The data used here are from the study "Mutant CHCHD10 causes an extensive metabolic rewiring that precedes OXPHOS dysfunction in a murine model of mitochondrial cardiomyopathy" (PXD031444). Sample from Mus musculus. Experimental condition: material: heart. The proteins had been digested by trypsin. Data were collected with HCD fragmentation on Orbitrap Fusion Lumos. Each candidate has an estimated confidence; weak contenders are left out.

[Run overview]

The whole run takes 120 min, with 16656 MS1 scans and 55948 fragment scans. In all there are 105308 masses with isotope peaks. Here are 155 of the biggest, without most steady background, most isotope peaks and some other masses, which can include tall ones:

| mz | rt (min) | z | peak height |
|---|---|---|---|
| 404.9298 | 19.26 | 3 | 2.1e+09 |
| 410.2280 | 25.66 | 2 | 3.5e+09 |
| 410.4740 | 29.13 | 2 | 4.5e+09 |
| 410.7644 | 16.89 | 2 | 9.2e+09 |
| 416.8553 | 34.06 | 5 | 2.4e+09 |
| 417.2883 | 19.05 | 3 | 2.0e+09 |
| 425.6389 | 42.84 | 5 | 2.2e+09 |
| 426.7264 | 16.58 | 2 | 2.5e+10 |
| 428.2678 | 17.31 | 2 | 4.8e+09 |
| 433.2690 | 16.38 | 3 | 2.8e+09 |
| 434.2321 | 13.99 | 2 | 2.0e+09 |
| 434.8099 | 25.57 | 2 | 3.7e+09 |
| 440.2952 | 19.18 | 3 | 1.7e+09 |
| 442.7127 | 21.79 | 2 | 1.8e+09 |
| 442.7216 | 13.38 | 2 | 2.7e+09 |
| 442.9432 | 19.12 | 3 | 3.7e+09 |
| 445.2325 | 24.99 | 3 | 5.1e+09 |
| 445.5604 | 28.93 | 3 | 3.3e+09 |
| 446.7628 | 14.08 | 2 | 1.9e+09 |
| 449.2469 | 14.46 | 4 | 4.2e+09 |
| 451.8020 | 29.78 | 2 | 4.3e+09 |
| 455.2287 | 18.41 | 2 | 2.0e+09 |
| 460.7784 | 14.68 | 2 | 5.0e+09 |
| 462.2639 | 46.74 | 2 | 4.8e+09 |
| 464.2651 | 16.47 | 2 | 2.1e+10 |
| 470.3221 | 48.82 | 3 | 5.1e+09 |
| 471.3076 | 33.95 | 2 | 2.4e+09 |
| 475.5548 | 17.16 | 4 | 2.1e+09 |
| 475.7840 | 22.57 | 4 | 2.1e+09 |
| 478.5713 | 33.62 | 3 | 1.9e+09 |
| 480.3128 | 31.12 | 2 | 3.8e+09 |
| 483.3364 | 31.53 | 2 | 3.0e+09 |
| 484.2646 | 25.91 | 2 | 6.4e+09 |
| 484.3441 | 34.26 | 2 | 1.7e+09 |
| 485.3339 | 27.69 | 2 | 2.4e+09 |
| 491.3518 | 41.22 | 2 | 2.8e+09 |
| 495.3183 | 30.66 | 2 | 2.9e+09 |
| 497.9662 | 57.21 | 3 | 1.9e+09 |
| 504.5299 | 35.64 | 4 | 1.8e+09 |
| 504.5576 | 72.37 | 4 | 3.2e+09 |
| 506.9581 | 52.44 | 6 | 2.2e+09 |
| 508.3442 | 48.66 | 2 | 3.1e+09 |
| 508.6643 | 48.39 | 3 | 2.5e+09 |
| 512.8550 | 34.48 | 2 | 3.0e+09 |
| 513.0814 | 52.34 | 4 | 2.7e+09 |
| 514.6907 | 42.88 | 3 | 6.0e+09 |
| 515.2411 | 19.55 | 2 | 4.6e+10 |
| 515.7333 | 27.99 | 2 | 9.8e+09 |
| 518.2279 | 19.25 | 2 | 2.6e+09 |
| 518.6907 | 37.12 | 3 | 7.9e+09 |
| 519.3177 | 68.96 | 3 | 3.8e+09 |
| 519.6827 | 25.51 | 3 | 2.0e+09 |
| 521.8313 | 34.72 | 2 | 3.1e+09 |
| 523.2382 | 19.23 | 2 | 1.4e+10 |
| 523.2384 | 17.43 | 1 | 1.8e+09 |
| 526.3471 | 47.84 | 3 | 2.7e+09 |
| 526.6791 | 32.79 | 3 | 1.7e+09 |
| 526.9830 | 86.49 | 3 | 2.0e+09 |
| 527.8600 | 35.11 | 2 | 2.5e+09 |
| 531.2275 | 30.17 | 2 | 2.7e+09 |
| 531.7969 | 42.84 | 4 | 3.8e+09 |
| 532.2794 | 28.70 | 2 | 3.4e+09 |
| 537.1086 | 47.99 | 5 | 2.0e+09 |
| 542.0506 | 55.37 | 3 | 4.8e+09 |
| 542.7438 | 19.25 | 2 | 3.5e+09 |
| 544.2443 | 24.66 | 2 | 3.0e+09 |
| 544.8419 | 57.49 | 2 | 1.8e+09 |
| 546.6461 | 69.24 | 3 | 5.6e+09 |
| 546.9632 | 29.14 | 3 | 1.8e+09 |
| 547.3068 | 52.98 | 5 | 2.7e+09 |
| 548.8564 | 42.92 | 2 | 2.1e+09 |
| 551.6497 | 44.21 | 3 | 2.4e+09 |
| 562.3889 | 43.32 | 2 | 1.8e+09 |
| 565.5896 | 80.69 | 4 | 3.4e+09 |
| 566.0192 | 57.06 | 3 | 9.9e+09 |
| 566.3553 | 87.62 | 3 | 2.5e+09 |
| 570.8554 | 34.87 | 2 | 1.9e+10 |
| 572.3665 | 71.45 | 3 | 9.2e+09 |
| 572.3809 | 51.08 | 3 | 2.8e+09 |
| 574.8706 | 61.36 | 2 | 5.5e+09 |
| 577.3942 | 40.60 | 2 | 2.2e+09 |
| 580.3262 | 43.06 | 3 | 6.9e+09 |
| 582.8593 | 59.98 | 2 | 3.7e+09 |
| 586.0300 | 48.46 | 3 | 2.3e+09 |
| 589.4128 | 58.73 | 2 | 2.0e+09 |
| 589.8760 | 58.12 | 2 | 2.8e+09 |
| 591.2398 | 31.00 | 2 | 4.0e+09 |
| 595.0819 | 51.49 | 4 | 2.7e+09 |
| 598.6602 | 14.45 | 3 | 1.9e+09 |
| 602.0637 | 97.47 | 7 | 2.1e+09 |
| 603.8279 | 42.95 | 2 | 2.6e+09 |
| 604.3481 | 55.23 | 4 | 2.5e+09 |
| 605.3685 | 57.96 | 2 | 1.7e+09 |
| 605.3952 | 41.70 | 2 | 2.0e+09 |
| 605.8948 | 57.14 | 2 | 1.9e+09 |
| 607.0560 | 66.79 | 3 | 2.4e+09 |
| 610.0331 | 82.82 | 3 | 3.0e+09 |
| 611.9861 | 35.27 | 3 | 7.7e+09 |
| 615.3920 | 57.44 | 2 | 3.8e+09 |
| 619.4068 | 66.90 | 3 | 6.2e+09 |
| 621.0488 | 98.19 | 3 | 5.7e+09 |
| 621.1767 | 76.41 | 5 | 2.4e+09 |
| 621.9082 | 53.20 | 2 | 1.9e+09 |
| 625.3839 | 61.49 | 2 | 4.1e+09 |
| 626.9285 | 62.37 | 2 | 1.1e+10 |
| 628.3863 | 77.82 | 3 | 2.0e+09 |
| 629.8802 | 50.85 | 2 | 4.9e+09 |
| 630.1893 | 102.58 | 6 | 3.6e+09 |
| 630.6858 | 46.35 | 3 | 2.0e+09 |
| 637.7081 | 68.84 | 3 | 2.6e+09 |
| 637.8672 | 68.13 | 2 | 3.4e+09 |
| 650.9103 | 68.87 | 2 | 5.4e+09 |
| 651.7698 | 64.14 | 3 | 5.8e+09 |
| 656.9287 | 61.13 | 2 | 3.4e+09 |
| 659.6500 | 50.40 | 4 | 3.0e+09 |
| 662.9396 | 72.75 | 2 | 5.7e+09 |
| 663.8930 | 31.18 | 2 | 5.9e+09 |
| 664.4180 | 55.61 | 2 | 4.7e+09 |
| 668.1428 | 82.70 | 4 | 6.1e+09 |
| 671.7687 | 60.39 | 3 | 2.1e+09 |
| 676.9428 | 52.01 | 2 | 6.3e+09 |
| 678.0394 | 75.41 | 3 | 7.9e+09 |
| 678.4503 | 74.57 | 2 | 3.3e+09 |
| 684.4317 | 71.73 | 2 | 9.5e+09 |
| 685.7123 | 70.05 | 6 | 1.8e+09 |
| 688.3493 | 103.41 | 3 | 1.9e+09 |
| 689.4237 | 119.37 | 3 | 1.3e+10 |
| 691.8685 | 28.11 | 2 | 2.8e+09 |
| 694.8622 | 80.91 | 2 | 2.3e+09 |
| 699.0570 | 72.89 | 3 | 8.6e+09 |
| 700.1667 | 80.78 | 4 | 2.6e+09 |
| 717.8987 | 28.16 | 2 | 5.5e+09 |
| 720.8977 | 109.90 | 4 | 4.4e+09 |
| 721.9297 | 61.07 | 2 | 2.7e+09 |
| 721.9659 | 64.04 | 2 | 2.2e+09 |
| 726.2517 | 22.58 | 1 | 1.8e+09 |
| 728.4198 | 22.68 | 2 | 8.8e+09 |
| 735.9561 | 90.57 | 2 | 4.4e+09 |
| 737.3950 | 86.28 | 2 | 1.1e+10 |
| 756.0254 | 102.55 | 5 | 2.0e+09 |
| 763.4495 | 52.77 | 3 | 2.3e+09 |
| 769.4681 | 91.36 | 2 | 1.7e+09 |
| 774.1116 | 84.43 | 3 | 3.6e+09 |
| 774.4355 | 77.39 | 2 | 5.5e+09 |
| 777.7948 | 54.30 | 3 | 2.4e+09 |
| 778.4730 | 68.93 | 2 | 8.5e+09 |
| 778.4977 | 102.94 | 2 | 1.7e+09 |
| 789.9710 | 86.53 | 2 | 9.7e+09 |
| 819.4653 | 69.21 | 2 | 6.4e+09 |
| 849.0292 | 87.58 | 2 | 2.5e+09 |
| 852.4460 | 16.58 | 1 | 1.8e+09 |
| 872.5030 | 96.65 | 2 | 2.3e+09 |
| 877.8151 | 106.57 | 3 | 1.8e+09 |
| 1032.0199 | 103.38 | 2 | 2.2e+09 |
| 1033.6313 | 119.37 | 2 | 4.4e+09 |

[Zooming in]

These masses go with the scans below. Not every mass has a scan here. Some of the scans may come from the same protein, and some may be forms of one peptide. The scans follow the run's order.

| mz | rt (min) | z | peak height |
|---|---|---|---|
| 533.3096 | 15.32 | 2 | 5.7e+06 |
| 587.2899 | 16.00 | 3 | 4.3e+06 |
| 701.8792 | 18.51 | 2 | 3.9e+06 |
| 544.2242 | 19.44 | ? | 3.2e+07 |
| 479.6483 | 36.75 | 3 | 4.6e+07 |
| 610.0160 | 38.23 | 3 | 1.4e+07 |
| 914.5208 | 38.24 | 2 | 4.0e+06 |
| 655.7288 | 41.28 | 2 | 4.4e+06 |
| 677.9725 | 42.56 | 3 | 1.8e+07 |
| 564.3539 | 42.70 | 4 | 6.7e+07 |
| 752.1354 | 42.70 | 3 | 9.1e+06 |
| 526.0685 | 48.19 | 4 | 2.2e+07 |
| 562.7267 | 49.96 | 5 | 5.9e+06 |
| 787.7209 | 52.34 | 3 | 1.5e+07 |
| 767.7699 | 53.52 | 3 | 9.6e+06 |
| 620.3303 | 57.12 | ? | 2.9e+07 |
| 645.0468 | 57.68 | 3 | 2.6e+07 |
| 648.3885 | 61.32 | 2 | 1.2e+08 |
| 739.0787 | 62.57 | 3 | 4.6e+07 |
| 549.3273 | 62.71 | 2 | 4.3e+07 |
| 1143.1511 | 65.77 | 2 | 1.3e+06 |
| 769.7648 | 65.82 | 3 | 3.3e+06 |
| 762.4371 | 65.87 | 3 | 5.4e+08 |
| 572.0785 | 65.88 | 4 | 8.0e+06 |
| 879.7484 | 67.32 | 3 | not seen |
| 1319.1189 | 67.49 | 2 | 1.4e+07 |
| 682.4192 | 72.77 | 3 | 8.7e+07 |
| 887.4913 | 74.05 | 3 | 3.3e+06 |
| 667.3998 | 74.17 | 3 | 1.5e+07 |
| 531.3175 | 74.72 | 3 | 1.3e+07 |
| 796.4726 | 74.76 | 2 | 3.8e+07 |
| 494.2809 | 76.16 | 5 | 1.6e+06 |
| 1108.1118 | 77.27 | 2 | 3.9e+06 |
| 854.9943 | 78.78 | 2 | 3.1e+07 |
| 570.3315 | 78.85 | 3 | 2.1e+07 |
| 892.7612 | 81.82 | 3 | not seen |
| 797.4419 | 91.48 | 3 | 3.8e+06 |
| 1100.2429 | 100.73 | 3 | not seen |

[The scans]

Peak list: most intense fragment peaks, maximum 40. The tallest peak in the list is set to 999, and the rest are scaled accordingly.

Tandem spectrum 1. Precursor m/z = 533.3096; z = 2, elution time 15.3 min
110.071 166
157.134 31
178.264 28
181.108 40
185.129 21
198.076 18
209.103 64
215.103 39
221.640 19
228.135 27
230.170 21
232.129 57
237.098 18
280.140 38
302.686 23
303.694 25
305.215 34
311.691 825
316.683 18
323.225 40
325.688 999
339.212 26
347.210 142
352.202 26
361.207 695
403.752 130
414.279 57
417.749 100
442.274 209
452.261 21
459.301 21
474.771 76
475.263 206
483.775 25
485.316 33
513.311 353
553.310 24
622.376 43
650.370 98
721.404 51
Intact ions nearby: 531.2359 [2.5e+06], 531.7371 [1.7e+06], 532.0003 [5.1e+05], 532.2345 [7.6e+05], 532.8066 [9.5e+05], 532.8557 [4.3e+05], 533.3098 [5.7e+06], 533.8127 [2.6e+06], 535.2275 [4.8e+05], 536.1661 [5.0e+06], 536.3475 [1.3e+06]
ID: [TMTpro]-HAHAINV, 0.99
Fragment annotation:
110.071  immonium H
157.134  int(AI-CO)
181.108  int(AH-CO)
185.129  int(AI)
209.103  int(AH)
215.103  y2-NH3+
228.135  int(IN)
232.129  y2+
280.140  int(AHA)
305.215  whole tag
352.202  b4-H2O++
361.207  b4++
414.279  a1+
417.749  b5++
442.274  b1+
474.771  b6++
485.316  a2+
513.311  b2+
553.310  y5+
622.376  a3+
650.370  b3+
721.404  b4+

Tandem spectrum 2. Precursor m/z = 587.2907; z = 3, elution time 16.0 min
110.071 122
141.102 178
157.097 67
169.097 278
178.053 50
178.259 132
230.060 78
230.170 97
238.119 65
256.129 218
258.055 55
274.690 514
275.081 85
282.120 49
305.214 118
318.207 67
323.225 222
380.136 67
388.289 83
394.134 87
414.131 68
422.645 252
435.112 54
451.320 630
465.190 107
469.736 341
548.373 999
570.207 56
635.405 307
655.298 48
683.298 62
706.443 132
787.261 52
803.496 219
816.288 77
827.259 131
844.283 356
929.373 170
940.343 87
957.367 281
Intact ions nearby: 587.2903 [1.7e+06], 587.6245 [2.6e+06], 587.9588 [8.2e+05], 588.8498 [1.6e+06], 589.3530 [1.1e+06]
ID: C[Carbamidomethyl]NC[Carbamidomethyl]QSHGIPASPK[TMTpro], 0.99
Fragment annotation:
110.071  immonium H
141.102  int(PA-CO)
169.097  int(PA)
238.119  int(PAS-H2O)
256.129  int(PAS)
258.055  b2-NH3+
274.690  y2++
275.081  b2+
282.120  int(SHG)
305.214  whole tag
318.207  y3++
394.134  b6++
414.131  b7-NH3++
422.645  b7++
435.112  b3+
451.320  y1+
548.373  y2+
635.405  y3+
706.443  y4+
787.261  b6+
803.496  y5+
816.288  a7+
827.259  b7-NH3+
844.283  b7+
929.373  a8+
940.343  b8-NH3+
957.367  b8+

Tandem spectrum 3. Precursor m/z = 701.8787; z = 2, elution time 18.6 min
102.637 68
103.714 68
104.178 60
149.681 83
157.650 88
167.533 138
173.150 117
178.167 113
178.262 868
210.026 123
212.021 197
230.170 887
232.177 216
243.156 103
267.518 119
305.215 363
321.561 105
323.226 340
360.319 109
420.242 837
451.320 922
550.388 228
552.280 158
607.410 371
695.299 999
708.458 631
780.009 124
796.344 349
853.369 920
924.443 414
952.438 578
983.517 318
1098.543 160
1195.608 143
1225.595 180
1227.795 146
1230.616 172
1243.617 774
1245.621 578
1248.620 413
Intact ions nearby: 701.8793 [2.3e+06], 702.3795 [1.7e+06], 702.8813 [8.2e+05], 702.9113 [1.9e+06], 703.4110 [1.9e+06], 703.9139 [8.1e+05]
ID: [TMTpro]-DC[Carbamidomethyl]DTGVK[TMTpro], 0.99
Fragment annotation:
305.215  whole tag
420.242  b1+
451.320  y1+
550.388  y2+
552.280  a2+
607.410  y3+
695.299  b3+
708.458  y4+
796.344  b4+
853.369  b5+
924.443  a6+
952.438  b6+
983.517  y6+

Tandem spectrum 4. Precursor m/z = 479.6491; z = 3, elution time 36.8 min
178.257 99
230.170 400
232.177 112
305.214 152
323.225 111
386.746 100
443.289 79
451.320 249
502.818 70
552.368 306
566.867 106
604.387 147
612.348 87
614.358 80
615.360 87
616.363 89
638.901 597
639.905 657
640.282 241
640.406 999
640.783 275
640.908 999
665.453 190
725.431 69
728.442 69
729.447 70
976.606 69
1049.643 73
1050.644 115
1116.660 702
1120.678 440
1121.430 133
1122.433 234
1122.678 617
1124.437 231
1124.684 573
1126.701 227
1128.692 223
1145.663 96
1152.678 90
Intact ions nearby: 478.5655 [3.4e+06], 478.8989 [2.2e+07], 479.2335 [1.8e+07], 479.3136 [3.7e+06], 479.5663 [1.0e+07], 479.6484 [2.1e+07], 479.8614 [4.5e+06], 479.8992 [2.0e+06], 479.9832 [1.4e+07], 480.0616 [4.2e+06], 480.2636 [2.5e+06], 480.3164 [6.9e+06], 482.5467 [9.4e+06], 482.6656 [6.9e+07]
ID: [TMTpro]-LGSPILTK[TMTpro], 0.50
Fragment annotation:
305.214  whole tag
451.320  y1+
552.368  y2+
665.453  y3+

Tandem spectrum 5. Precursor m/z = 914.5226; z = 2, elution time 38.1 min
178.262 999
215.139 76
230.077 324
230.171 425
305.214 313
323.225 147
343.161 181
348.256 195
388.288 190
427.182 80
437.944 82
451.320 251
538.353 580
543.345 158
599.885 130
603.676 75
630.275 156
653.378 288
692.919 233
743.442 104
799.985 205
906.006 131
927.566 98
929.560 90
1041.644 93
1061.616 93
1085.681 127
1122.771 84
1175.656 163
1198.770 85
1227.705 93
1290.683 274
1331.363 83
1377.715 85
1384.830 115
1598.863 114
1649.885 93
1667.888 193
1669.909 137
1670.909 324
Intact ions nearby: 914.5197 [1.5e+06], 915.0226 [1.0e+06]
ID: NDITGELK[TMTpro]DSK[TMTpro], 0.99
Fragment annotation:
215.139  int(IT)
230.077  b2+
305.214  whole tag
343.161  b3+
427.182  b4-NH3+
451.320  y1+
538.353  y2+
599.885  y5++
630.275  b6+
653.378  y3+
692.919  y7++
743.442  y8++
799.985  y9++
906.006  precursor-NH3++
1085.681  y4+
1175.656  b8+
1198.770  y5+
1290.683  b9+
1377.715  b10+
1384.830  y7+

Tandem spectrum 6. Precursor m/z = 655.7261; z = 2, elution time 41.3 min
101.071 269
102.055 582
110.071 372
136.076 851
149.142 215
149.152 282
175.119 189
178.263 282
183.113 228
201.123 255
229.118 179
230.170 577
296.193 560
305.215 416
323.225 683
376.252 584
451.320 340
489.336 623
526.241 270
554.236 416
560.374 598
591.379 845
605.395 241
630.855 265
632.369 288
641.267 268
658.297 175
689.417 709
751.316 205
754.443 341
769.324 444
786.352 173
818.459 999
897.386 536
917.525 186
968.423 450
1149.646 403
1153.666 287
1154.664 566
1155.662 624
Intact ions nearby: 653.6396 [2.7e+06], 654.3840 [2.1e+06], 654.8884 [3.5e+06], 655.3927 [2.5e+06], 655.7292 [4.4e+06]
ID: no peptide assigned

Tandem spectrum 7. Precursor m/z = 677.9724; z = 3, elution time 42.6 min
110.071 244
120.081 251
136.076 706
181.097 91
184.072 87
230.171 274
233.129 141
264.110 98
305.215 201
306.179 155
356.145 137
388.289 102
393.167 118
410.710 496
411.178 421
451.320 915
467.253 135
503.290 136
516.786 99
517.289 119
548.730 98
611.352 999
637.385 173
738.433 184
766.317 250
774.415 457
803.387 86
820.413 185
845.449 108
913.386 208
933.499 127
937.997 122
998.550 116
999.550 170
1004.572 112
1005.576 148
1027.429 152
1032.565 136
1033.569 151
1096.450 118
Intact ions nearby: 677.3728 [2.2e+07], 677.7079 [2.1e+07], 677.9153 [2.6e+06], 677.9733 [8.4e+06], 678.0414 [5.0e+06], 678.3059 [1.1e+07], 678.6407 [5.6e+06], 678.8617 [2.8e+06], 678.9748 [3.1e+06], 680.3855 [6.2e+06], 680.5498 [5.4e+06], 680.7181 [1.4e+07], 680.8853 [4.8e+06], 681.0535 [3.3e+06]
ID: SWHPEEFNC[Carbamidomethyl]AYC[Carbamidomethyl]K[TMTpro], 0.99
Fragment annotation:
110.071  immonium H
120.081  immonium F
136.076  immonium Y
305.215  whole tag
306.179  y2++
356.145  int(PEE)
393.167  b3-H2O+
411.178  b3+
451.320  y1+
611.352  y2+
766.317  b6+
774.415  y3+
845.449  y4+
913.386  b7+
1027.429  b8+

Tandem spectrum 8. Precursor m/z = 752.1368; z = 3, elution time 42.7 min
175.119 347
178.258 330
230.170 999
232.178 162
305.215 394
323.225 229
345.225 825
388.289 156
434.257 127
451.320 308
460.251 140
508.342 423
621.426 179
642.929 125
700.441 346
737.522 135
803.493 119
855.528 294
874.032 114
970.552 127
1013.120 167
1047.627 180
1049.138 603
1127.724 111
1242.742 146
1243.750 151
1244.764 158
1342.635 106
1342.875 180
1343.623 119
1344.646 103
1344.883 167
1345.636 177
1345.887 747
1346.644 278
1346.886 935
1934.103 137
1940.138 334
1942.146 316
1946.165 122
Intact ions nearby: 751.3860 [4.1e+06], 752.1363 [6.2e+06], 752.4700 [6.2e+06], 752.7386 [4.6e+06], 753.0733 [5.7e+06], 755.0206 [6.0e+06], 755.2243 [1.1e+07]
ID: [TMTpro]-K[TMTpro]K[TMTpro]DDSFLGK[TMTpro], 0.99
Fragment annotation:
305.215  whole tag
451.320  y1+
508.342  y2+
621.426  y3+
642.929  b3++
700.441  b4++
737.522  b1+
855.528  y5+
874.032  b7++
970.552  y6+

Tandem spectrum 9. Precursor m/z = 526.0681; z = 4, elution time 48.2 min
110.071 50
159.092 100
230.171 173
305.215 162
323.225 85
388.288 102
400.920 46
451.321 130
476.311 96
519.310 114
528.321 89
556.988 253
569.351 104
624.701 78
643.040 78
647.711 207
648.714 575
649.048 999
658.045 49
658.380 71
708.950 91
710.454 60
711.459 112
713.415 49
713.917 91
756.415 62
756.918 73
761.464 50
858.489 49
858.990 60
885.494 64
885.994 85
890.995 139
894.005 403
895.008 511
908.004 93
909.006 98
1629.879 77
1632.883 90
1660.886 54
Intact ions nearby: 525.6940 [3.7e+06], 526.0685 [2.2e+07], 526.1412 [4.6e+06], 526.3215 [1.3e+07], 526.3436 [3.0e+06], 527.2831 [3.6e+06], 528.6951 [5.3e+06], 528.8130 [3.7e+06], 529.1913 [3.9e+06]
ID: [TMTpro]-VDK[TMTpro]WWGNRK[TMTpro], 0.90
Fragment annotation:
159.092  immonium W
305.215  whole tag
451.321  y1+
476.311  b3++
519.310  b2+
528.321  y7+++
569.351  b4++
761.464  y4-NH3+

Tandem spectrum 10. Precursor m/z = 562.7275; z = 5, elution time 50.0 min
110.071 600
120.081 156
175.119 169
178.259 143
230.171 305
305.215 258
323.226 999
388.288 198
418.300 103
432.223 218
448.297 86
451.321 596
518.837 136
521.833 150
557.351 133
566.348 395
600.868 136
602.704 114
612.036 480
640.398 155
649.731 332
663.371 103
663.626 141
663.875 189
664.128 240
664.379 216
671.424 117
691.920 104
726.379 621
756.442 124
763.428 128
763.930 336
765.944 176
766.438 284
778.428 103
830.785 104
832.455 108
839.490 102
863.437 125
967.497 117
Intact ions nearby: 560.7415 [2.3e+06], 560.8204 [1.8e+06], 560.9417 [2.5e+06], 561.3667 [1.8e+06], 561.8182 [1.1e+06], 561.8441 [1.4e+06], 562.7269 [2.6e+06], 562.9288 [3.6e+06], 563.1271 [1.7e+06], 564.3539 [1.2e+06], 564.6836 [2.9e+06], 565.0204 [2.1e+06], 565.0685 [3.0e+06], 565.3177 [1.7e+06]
ID: no reliable match

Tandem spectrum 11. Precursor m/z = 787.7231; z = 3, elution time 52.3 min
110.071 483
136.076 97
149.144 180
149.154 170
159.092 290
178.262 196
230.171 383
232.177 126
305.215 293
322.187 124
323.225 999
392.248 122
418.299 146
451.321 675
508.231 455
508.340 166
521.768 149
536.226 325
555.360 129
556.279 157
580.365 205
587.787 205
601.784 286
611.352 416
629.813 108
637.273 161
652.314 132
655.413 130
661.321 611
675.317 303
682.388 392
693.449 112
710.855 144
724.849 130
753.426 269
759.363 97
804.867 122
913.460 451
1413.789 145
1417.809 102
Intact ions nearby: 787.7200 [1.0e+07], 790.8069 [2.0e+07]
ID: [TMTpro]-Q[Ammonia-loss]TWHTTC[Carbamidomethyl]FVC[Carbamidomethyl]AAC[Carbamidomethyl]K[TMTpro], 0.70
Fragment annotation:
110.071  immonium H
159.092  immonium W
305.215  whole tag
451.321  y1+
521.768  b6++
601.784  b7++
611.352  y2+
675.317  b8++
682.388  y3+
724.849  b9++
753.426  y4+
804.867  b10++
913.460  y5+

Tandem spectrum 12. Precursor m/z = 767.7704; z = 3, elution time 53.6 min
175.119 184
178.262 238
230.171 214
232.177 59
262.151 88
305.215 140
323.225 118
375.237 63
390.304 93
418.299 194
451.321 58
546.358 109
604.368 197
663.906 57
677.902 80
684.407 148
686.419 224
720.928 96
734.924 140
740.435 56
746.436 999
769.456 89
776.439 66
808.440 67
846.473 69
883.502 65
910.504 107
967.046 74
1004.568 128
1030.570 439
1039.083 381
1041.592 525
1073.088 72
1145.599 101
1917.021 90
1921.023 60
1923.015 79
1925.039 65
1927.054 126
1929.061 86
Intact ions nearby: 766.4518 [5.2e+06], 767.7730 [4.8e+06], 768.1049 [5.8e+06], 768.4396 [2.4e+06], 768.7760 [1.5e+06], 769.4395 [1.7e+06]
ID: [TMTpro]-LQGGK[TMTpro]DFNM[Oxidation]PLTISR, 0.99
Fragment annotation:
175.119  y1+
262.151  y2+
305.215  whole tag
375.237  y3+
390.304  a1+
418.299  b1+
546.358  b2+
604.368  b6++
677.902  b7++
686.419  y6+
734.924  b8++
746.436  precursor-CH4SO+++
769.456  y7-CH4SO+
808.440  b9++
883.502  y8-CH4SO+
1030.570  y9-CH4SO+
1145.599  y10-CH4SO+
1927.054  b12+

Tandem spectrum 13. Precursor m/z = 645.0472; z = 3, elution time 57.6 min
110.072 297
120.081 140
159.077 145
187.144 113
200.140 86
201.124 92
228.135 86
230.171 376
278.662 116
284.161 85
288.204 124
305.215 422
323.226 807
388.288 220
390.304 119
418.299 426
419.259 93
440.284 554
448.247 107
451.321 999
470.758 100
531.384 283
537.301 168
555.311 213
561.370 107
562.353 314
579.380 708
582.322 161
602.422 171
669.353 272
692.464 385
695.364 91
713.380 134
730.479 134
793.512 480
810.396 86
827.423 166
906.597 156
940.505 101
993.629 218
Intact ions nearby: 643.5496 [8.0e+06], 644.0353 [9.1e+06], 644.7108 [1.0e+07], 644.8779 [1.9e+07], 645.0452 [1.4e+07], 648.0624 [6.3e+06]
ID: [TMTpro]-SASYNLSLTLQK[TMTpro], 0.99
Fragment annotation:
305.215  whole tag
451.321  y1+
561.370  y2-H2O+
562.353  y2-NH3+
579.380  y2+
692.464  y3+
695.364  b4-H2O+
713.380  b4+
793.512  y4+
810.396  b5-NH3+
827.423  b5+
906.597  y5+
940.505  b6+
993.629  y6+

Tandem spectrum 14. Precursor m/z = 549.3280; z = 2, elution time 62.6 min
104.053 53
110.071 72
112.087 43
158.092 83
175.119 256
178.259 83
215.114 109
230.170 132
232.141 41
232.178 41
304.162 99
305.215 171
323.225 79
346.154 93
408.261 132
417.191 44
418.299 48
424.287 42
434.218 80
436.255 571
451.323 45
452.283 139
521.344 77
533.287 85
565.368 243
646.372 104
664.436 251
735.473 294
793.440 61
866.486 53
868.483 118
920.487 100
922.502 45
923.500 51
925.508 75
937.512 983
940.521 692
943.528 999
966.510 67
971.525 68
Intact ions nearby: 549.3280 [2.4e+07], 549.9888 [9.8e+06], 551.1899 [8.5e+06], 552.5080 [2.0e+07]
ID: [TMTpro]-FLVAMGR, 0.99
Fragment annotation:
104.053  immonium M
112.087  immonium R-NH3
158.092  y1-NH3+
175.119  y1+
215.114  y2-NH3+
232.141  y2+
305.215  whole tag
346.154  y3-NH3+
417.191  y4-NH3+
424.287  a1+
434.218  y4+
452.283  b1+
533.287  y5+
565.368  b2+
646.372  y6+
664.436  b3+
735.473  b4+

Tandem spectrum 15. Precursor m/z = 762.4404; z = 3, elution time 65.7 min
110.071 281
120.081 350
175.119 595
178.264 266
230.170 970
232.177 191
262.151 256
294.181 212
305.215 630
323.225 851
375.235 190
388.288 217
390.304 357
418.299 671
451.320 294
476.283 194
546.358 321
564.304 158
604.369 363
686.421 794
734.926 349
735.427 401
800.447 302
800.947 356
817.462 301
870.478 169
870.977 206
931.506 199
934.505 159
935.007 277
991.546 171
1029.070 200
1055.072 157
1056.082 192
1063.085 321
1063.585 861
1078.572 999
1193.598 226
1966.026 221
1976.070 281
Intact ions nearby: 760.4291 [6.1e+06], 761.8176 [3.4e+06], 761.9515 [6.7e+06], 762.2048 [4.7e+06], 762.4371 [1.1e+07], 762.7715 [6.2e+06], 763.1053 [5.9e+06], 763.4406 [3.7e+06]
Compared with scan 12, this peptide measures about 15.99 Da lighter. Shared peaks include that scan's b1+, b2+, b6++, b8++, y1+, y2+, y3+ and y6+. Shifted by that mass, divided by the ion's charge: scan 12's b9++ to 800.447.
ID: [TMTpro]-LQGGK[TMTpro]DFNMPLTISR, 0.99
Fragment annotation:
120.081  immonium F
175.119  y1+
262.151  y2+
305.215  whole tag
375.235  y3+
390.304  a1+
418.299  b1+
476.283  y4+
546.358  b2+
604.369  b6++
686.421  y6+
734.926  b8++
735.427  b8++ iso1
800.447  b9++
800.947  b9++ iso1
817.462  y7+
870.478  y13++
870.977  y13++ iso1
931.506  y8+
934.505  y14++
935.007  y14++ iso1
1078.572  y9+
1193.598  y10+

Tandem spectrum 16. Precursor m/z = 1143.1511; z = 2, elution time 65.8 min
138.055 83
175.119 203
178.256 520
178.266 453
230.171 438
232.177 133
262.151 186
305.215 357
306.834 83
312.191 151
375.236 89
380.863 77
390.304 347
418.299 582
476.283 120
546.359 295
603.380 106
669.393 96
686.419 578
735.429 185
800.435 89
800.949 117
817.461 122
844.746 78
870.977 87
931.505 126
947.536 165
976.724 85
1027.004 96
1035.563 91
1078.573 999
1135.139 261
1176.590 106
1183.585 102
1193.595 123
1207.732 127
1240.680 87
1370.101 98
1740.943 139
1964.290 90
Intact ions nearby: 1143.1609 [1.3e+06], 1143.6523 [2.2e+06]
The same neutral mass as scan 15, in a different charge state and at about the same time. The peaks in common include that scan's y2+, y3+, y4+, y6+, y7+, y8+, y9+ and y10+.
ID: [TMTpro]-LQGGK[TMTpro]DFNMPLTISR, 0.99
Fragment annotation:
175.119  y1+
262.151  y2+
305.215  whole tag
312.191  int(PLT)
375.236  y3+
390.304  a1+
418.299  b1+
476.283  y4+
546.359  b2+
603.380  b3+
669.393  y6-NH3+
686.419  y6+
817.461  y7+
931.505  y8+
1078.573  y9+
1193.595  y10+
1207.732  b6+

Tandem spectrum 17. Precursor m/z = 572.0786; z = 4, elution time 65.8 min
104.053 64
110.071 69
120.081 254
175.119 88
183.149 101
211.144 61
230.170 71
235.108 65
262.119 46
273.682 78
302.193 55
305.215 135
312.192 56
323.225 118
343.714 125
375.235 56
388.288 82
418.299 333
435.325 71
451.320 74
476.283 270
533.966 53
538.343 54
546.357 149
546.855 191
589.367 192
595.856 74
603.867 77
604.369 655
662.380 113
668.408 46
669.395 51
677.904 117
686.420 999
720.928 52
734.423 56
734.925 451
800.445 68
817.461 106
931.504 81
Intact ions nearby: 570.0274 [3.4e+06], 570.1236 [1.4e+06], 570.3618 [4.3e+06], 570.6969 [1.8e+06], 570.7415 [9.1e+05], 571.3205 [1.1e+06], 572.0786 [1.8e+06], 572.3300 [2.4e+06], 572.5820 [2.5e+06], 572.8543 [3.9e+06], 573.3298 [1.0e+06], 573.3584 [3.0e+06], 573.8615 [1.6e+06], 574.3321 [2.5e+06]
The same neutral mass as scan 16, in a different charge state and at about the same time. Shared peaks include that scan's b1+, b2+, y1+, y3+, y4+, y6+, y7+ and y8+.
ID: [TMTpro]-LQGGK[TMTpro]DFNMPLTISR, 0.99
Fragment annotation:
104.053  immonium M
120.081  immonium F
175.119  y1+
183.149  int(PL-CO)
211.144  int(PL)
262.119  int(FN)
305.215  whole tag
312.192  int(PLT)
343.714  y6++
375.235  y3+
418.299  b1+
476.283  y4+
538.343  b5-NH3++
546.357  b2+
546.855  b5++
589.367  y5+
595.856  b6-NH3++
604.369  b6++
662.380  int(GGK[TMTpro]D)
668.408  y6-H2O+
669.395  y6-NH3+
677.904  b7++
686.420  y6+
734.925  b8++
800.445  b9++
817.461  y7+
931.504  y8+

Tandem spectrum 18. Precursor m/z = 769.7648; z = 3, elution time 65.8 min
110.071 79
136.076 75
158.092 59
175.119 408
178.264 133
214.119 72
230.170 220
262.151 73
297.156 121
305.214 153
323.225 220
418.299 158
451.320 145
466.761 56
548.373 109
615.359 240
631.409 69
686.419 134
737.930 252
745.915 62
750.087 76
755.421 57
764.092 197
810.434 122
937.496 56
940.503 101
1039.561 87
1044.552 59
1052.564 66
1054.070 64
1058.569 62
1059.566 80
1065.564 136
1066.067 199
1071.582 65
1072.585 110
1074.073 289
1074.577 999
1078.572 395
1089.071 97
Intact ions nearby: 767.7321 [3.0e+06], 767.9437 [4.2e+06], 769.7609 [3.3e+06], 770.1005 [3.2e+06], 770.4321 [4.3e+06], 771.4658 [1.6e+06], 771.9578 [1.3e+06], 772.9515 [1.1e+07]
ID: [TMTpro]-LQGGK[TMTpro]DFNMPLTISR and a sodium ion in place of a proton (+21.982 Da), position not fixed by the fragments, 0.40
Fragment annotation:
158.092  y1-NH3+
175.119  y1+
262.151  y2+
305.214  whole tag
418.299  b1+
615.359  b6++
686.419  y6+
745.915  b8++
764.092  precursor-NH3+++
1058.569  b14-NH3++
1078.572  y9+

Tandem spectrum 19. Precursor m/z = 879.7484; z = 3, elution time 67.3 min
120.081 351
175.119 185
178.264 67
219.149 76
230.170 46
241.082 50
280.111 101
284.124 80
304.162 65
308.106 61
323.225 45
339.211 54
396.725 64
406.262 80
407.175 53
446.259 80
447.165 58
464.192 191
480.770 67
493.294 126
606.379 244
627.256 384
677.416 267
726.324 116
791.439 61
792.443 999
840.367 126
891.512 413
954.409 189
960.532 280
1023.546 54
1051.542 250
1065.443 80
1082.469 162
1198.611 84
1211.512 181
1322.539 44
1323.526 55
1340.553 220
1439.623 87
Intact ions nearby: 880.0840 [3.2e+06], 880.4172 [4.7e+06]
ID: [TMTpro]-TSLADVC[Carbamidomethyl]FVEEQNNVYC[Carbamidomethyl]ER, 0.99
Fragment annotation:
120.081  immonium F
175.119  y1+
280.111  int(C[Carbamidomethyl]F-CO)
304.162  y2+
308.106  int(C[Carbamidomethyl]F)
406.262  b1+
407.175  int(VC[Carbamidomethyl]F)
447.165  y3-NH3+
464.192  y3+
493.294  b2+
606.379  b3+
627.256  y4+
677.416  b4+
726.324  y5+
792.443  b5+
840.367  y6+
891.512  b6+
954.409  y7+
1023.546  a7+
1051.542  b7+
1065.443  y8-NH3+
1082.469  y8+
1198.611  b8+
1211.512  y9+
1322.539  y10-H2O+
1323.526  y10-NH3+
1340.553  y10+
1439.623  y11+

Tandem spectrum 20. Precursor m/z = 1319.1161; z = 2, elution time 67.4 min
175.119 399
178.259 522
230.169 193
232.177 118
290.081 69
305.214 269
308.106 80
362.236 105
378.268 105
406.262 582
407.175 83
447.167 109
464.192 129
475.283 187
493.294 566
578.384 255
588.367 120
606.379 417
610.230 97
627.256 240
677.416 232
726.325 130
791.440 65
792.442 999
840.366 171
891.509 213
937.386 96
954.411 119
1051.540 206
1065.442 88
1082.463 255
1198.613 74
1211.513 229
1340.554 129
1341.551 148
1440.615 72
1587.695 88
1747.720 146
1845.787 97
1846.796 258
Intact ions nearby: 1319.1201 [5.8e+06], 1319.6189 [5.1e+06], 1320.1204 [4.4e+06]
The same neutral mass as scan 19, in a different charge state and at about the same time. Shared peaks include that scan's y3+, y4+, y5+, y6+, y7+, y8+, y9+ and y10+.
ID: [TMTpro]-TSLADVC[Carbamidomethyl]FVEEQNNVYC[Carbamidomethyl]ER, 0.99
Fragment annotation:
175.119  y1+
290.081  int(C[Carbamidomethyl]E)
305.214  whole tag
308.106  int(C[Carbamidomethyl]F)
378.268  a1+
406.262  b1+
407.175  int(VC[Carbamidomethyl]F)
447.167  y3-NH3+
464.192  y3+
475.283  b2-H2O+
493.294  b2+
578.384  a3+
588.367  b3-H2O+
606.379  b3+
610.230  y4-NH3+
627.256  y4+
677.416  b4+
726.325  y5+
792.442  b5+
840.366  y6+
891.509  b6+
937.386  y7-NH3+
954.411  y7+
1051.540  b7+
1065.442  y8-NH3+
1082.463  y8+
1198.613  b8+
1211.513  y9+
1340.554  y10+
1341.551  y10+ iso1
1845.787  y14+

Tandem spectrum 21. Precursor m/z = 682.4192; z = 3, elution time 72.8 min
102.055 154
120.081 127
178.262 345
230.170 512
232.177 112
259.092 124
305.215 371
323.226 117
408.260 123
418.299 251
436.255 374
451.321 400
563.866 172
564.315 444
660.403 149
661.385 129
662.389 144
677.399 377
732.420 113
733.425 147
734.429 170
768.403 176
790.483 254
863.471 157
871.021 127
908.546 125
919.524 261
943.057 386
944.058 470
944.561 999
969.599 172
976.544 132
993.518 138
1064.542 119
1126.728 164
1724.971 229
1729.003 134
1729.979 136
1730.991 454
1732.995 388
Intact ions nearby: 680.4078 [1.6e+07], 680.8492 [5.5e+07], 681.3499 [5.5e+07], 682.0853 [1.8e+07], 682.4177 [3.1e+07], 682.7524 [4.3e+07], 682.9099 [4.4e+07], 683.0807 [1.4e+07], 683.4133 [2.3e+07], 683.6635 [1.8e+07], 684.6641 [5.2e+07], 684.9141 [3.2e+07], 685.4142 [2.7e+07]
ID: [TMTpro]-MQILEGWK[TMTpro]K[TMTpro], 0.99
Fragment annotation:
102.055  immonium E
305.215  whole tag
408.260  a1+
436.255  b1+
451.321  y1+
563.866  y4++
564.315  b2+
677.399  b3+
790.483  b4+
919.524  b5+
976.544  b6+
1126.728  y4+

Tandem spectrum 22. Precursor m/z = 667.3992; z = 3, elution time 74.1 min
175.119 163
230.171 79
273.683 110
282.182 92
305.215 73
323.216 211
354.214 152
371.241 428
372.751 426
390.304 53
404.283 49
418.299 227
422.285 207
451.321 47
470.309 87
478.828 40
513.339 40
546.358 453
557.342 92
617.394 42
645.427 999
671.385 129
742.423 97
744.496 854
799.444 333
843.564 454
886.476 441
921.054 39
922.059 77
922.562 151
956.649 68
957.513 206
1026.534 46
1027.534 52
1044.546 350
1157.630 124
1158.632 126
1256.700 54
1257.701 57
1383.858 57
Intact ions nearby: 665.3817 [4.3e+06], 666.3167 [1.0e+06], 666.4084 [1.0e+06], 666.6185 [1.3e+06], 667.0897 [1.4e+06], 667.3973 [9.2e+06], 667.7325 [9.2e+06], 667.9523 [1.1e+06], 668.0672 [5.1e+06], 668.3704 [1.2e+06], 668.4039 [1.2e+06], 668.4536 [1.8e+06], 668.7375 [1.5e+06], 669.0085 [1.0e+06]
ID: [TMTpro]-IQVVVLSASGANSVPVR, 0.99
Fragment annotation:
175.119  y1+
305.215  whole tag
354.214  y3-NH3+
371.241  y3+
390.304  a1+
418.299  b1+
470.309  y4+
546.358  b2+
557.342  y5+
645.427  b3+
671.385  y6+
742.423  y7+
744.496  b4+
799.444  y8+
843.564  b5+
886.476  y9+
956.649  b6+
957.513  y10+
1026.534  y11-H2O+
1027.534  y11-H2O+ iso1
1044.546  y11+
1157.630  y12+
1158.632  y12+ iso1
1256.700  y13+
1257.701  y13+ iso1

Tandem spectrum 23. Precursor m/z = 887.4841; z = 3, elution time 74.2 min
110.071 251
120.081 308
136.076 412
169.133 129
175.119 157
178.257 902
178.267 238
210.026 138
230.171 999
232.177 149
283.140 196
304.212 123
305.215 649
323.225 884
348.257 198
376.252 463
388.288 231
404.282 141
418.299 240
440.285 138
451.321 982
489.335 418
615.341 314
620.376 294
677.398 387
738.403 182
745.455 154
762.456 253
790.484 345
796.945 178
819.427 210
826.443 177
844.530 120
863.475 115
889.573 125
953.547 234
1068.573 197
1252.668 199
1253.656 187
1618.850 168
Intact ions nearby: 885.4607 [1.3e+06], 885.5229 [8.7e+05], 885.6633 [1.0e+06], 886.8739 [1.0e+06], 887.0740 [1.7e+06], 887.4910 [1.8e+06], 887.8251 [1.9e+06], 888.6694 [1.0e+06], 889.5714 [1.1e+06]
ID: no peptide assigned

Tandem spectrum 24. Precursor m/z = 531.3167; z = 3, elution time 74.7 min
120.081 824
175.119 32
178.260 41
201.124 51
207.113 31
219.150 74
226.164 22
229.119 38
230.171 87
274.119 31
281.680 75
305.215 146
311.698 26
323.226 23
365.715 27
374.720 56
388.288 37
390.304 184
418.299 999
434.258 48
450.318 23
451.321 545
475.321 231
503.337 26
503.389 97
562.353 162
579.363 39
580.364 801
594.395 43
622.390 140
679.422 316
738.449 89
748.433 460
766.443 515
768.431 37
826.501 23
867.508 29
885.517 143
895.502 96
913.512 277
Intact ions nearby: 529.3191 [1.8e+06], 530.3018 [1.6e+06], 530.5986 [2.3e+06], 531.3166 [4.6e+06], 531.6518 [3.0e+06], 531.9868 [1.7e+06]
ID: [TMTpro]-IGFGSFVEK[TMTpro], 0.98
Fragment annotation:
120.081  immonium F
201.124  int(VE-CO)
226.164  y1++
229.119  int(VE)
281.680  y2-H2O++
305.215  whole tag
390.304  a1+
418.299  b1+
451.321  y1+
475.321  b2+
562.353  y2-H2O+
580.364  y2+
594.395  a3+
622.390  b3+
738.449  a5+
748.433  b5-H2O+
766.443  b5+
826.501  y4+
885.517  a6+
895.502  b6-H2O+
913.512  b6+

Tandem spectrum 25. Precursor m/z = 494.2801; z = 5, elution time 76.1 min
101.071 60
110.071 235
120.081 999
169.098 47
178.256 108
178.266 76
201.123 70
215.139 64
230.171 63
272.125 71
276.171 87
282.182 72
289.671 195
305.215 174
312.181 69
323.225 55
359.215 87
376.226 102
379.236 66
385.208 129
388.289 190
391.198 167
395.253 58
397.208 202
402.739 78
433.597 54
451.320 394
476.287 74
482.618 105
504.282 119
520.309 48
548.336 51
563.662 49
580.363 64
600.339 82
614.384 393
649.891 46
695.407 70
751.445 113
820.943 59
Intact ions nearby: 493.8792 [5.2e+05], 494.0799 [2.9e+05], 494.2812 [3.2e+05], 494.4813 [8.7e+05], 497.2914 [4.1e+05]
ID: none found

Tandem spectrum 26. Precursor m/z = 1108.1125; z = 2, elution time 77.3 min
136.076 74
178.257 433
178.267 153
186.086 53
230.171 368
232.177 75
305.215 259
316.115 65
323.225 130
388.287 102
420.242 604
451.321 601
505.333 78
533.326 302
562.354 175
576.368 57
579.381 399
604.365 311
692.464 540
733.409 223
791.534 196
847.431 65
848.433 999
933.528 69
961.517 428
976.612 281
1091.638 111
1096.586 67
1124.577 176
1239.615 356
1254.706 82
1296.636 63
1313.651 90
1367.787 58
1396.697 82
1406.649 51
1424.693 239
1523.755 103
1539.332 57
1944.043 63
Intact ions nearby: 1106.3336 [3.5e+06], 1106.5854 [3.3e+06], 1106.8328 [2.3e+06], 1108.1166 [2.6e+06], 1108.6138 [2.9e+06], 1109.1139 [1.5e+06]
ID: [TMTpro]-DLAEDLYDGQVLQK[TMTpro], 0.99
Fragment annotation:
136.076  immonium Y
186.086  int(GQ)
305.215  whole tag
316.115  int(AED)
420.242  b1+
451.321  y1+
505.333  a2+
533.326  b2+
562.354  y2-NH3+
576.368  a3+
579.381  y2+
604.365  b3+
692.464  y3+
733.409  b4+
791.534  y4+
848.433  b5+
933.528  a6+
961.517  b6+
976.612  y6+
1091.638  y7+
1096.586  a7+
1124.577  b7+
1239.615  b8+
1254.706  y8+
1296.636  b9+
1367.787  y9+
1396.697  a10+
1424.693  b10+
1523.755  b11+

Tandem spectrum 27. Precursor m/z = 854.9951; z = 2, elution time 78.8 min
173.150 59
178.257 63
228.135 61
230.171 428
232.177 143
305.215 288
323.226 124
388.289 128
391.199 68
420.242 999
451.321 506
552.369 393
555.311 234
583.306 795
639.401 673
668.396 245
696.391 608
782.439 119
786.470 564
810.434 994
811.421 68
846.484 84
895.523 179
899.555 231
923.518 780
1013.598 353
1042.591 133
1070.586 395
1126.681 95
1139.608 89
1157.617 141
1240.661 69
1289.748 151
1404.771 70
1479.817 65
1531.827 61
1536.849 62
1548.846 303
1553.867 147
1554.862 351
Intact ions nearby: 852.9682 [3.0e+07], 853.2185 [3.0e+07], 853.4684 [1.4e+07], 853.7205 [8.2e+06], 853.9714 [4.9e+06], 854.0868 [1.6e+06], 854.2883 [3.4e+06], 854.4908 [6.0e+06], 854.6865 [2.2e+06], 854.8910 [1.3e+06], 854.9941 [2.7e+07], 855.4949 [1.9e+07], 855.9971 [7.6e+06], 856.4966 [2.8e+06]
ID: [TMTpro]-DYINLFSTK[TMTpro], 0.99
Fragment annotation:
228.135  int(IN)
305.215  whole tag
391.199  int(YIN)
420.242  b1+
451.321  y1+
552.369  y2+
555.311  a2+
583.306  b2+
639.401  y3+
668.396  a3+
696.391  b3+
782.439  a4+
786.470  y4+
810.434  b4+
846.484  precursor-NH3++
895.523  a5+
899.555  y5+
923.518  b5+
1013.598  y6+
1042.591  a6+
1070.586  b6+
1126.681  y7+
1139.608  b7-H2O+
1157.617  b7+
1240.661  b8-H2O+
1289.748  y8+

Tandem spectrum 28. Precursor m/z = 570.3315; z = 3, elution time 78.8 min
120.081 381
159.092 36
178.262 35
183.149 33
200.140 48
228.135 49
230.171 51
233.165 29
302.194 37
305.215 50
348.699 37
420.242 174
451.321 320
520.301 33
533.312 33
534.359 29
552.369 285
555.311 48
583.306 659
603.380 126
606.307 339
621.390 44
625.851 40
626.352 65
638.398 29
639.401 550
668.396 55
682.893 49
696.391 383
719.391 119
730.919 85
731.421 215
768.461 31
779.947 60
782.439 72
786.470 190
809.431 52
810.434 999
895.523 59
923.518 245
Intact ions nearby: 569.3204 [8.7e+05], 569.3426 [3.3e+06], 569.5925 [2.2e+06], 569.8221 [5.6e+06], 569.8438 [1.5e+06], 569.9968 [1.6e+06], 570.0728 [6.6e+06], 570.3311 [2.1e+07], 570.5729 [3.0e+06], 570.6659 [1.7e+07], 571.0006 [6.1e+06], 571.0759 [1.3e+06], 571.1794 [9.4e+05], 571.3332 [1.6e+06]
The same neutral mass as scan 27, in a different charge state and at about the same time. Recurring here: that scan's b2+, b3+, b4+, b5+, y1+, y2+, y3+ and y4+.
ID: [TMTpro]-DYINLFSTK[TMTpro], 0.99
Fragment annotation:
120.081  immonium F
200.140  int(IN-CO)
228.135  int(IN)
305.215  whole tag
420.242  b1+
451.321  y1+
534.359  y2-H2O+
552.369  y2+
555.311  a2+
583.306  b2+
621.390  y3-H2O+
639.401  y3+
668.396  a3+
696.391  b3+
768.461  y4-H2O+
782.439  a4+
786.470  y4+
810.434  b4+
895.523  a5+
923.518  b5+

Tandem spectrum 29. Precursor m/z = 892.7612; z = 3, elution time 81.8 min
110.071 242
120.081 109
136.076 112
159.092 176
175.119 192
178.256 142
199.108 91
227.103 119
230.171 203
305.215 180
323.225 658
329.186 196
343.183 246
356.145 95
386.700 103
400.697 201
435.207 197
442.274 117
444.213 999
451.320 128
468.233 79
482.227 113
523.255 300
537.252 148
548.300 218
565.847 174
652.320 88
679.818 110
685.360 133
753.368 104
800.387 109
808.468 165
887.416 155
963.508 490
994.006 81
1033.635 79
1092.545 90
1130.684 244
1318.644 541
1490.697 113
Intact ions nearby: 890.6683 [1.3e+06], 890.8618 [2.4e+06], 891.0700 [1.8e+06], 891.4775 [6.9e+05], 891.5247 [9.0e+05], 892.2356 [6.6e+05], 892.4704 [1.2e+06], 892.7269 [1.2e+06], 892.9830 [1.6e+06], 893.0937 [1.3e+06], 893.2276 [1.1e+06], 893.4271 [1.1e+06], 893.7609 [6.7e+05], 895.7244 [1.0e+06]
ID: [TMTpro]-EGGHSDWLGDPEEPLTGFSWR, 0.99
Fragment annotation:
110.071  immonium H
120.081  immonium F
159.092  immonium W
175.119  y1+
199.108  int(PE-CO)
227.103  int(PE)
305.215  whole tag
343.183  b4++
356.145  int(PEE)
386.700  b5++
435.207  b6-H2O++
444.213  b6++
537.252  b7++
548.300  b3+
652.320  y5+
679.818  b10++
685.360  b4+
753.368  y6+
887.416  b6+
963.508  y8+
1092.545  y9+
1318.644  y11+
1490.697  y13+

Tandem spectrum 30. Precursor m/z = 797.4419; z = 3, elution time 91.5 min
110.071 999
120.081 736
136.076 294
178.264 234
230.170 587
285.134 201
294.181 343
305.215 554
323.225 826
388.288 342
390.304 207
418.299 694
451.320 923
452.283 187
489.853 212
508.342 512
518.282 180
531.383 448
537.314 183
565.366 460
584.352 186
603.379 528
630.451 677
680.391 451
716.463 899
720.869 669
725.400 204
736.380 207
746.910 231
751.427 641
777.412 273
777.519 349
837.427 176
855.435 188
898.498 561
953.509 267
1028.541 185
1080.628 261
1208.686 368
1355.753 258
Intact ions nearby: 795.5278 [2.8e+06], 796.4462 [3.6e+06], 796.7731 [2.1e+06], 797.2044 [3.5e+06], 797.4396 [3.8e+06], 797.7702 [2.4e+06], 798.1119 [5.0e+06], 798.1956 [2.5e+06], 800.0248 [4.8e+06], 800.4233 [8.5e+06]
ID: [TMTpro]-LLVFSTDAGFHFAGDGK[TMTpro], 0.99
Fragment annotation:
110.071  immonium H
120.081  immonium F
285.134  int(FH)
305.215  whole tag
390.304  a1+
418.299  b1+
451.320  y1+
508.342  y2+
518.282  y7++
531.383  b2+
630.451  b3+
680.391  y4+
746.910  b11++
751.427  y5+
777.519  b4+
898.498  y6+
1080.628  b7+
1208.686  b9+
1355.753  b10+

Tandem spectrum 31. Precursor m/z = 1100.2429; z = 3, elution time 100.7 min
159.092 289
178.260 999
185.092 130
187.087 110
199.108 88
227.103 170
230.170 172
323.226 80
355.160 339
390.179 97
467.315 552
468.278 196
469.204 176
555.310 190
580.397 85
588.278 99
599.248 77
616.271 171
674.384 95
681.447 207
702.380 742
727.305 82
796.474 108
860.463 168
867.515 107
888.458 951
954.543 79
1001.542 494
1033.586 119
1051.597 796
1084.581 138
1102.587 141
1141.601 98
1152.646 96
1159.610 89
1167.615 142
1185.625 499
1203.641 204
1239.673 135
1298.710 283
ID: unidentified

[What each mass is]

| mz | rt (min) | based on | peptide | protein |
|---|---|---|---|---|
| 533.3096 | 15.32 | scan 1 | [TMTpro]-HAHAINV | Ldb3 |
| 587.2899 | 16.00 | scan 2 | C[Carbamidomethyl]NC[Carbamidomethyl]QSHGIPASPK[TMTpro] | Itgb1 |
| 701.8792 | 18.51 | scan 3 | [TMTpro]-DC[Carbamidomethyl]DTGVK[TMTpro] | Col4a2 |
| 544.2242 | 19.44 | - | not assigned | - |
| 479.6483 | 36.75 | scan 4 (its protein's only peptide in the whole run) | [TMTpro]-LGSPILTK[TMTpro] (only a guess) | Malrd1, if the peptide is right (rests on one peptide) |
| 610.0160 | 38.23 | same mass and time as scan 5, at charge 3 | NDITGELK[TMTpro]DSK[TMTpro] | Nqo1 |
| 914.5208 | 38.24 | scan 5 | NDITGELK[TMTpro]DSK[TMTpro] | Nqo1 |
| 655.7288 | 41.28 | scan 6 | not assigned | - |
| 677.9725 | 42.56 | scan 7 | SWHPEEFNC[Carbamidomethyl]AYC[Carbamidomethyl]K[TMTpro] | Ldb3 |
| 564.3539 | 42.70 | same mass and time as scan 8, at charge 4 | [TMTpro]-K[TMTpro]K[TMTpro]DDSFLGK[TMTpro] | Parva |
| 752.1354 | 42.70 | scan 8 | [TMTpro]-K[TMTpro]K[TMTpro]DDSFLGK[TMTpro] | Parva |
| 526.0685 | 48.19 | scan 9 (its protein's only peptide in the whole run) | [TMTpro]-VDK[TMTpro]WWGNRK[TMTpro] | Rpl9 (rests on one peptide) |
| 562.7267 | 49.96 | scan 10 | not assigned | - |
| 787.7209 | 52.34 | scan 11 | [TMTpro]-Q[Ammonia-loss]TWHTTC[Carbamidomethyl]FVC[Carbamidomethyl]AAC[Carbamidomethyl]K[TMTpro] (uncertain) | Ldb3, if the peptide is right |
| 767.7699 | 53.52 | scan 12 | [TMTpro]-LQGGK[TMTpro]DFNM[Oxidation]PLTISR | Ldb3 |
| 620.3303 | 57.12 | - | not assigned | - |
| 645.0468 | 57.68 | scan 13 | [TMTpro]-SASYNLSLTLQK[TMTpro] | Ldb3 |
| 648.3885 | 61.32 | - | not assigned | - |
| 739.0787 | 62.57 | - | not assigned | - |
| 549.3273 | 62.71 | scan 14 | [TMTpro]-FLVAMGR | Ldb3 |
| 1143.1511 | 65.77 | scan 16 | [TMTpro]-LQGGK[TMTpro]DFNMPLTISR | Ldb3 |
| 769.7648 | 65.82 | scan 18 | [TMTpro]-LQGGK[TMTpro]DFNMPLTISR plus a sodium ion in place of a proton (+21.982 Da), site not determined (only a guess) | Ldb3, if the peptide is right |
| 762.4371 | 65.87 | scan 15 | [TMTpro]-LQGGK[TMTpro]DFNMPLTISR | Ldb3 |
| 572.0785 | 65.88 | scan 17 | [TMTpro]-LQGGK[TMTpro]DFNMPLTISR | Ldb3 |
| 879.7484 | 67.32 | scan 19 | [TMTpro]-TSLADVC[Carbamidomethyl]FVEEQNNVYC[Carbamidomethyl]ER | Ldb3 |
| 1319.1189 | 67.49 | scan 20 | [TMTpro]-TSLADVC[Carbamidomethyl]FVEEQNNVYC[Carbamidomethyl]ER | Ldb3 |
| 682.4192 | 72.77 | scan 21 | [TMTpro]-MQILEGWK[TMTpro]K[TMTpro] | Nqo1 |
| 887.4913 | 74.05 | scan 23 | not assigned | - |
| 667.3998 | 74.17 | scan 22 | [TMTpro]-IQVVVLSASGANSVPVR | Hspg2 |
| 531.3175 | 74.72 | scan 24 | [TMTpro]-IGFGSFVEK[TMTpro] | Itgb1 (or a close relative) |
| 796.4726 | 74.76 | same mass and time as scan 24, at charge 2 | [TMTpro]-IGFGSFVEK[TMTpro] | Itgb1 (or a close relative) |
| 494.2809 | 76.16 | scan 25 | not assigned | - |
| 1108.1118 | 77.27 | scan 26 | [TMTpro]-DLAEDLYDGQVLQK[TMTpro] | Parva |
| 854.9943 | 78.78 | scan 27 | [TMTpro]-DYINLFSTK[TMTpro] | Ldb3 |
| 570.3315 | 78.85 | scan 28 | [TMTpro]-DYINLFSTK[TMTpro] | Ldb3 |
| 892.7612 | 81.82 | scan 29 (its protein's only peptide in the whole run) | [TMTpro]-EGGHSDWLGDPEEPLTGFSWR | Atl3 (rests on one peptide) |
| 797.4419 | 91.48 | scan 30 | [TMTpro]-LLVFSTDAGFHFAGDGK[TMTpro] | Itgb1 |
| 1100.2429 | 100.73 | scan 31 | not assigned | - |

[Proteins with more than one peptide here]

- Scans 1, 7, 12, 13, 14, 15, 16, 17, 19, 20, 27 and 28: 7 peptides of LIM domain-binding protein 3 (Ldb3, Q9JKS4). These scans cover residues 17-31, 71-82, 558-596, 656-664 and 717-723 of its 723 residues. Scans 11 and 18 may belong here too.
- Scans 2, 24 and 30: 3 peptides of Integrin beta-1 (Itgb1, P09055). These scans cover residues 182-190, 273-289 and 464-476 of its 798 residues. 1 of the peptides could also come from a close relative.
- Scans 5 and 21: 2 peptides of NAD(P)H dehydrogenase [quinone] 1 (Nqo1, Q64669). These scans cover residues 54-64 and 202-210 of its 274 residues.
- Scans 8 and 26: 2 peptides of Alpha-parvin (Parva, Q9EPC1). These scans cover residues 24-32 and 118-131 of its 372 residues.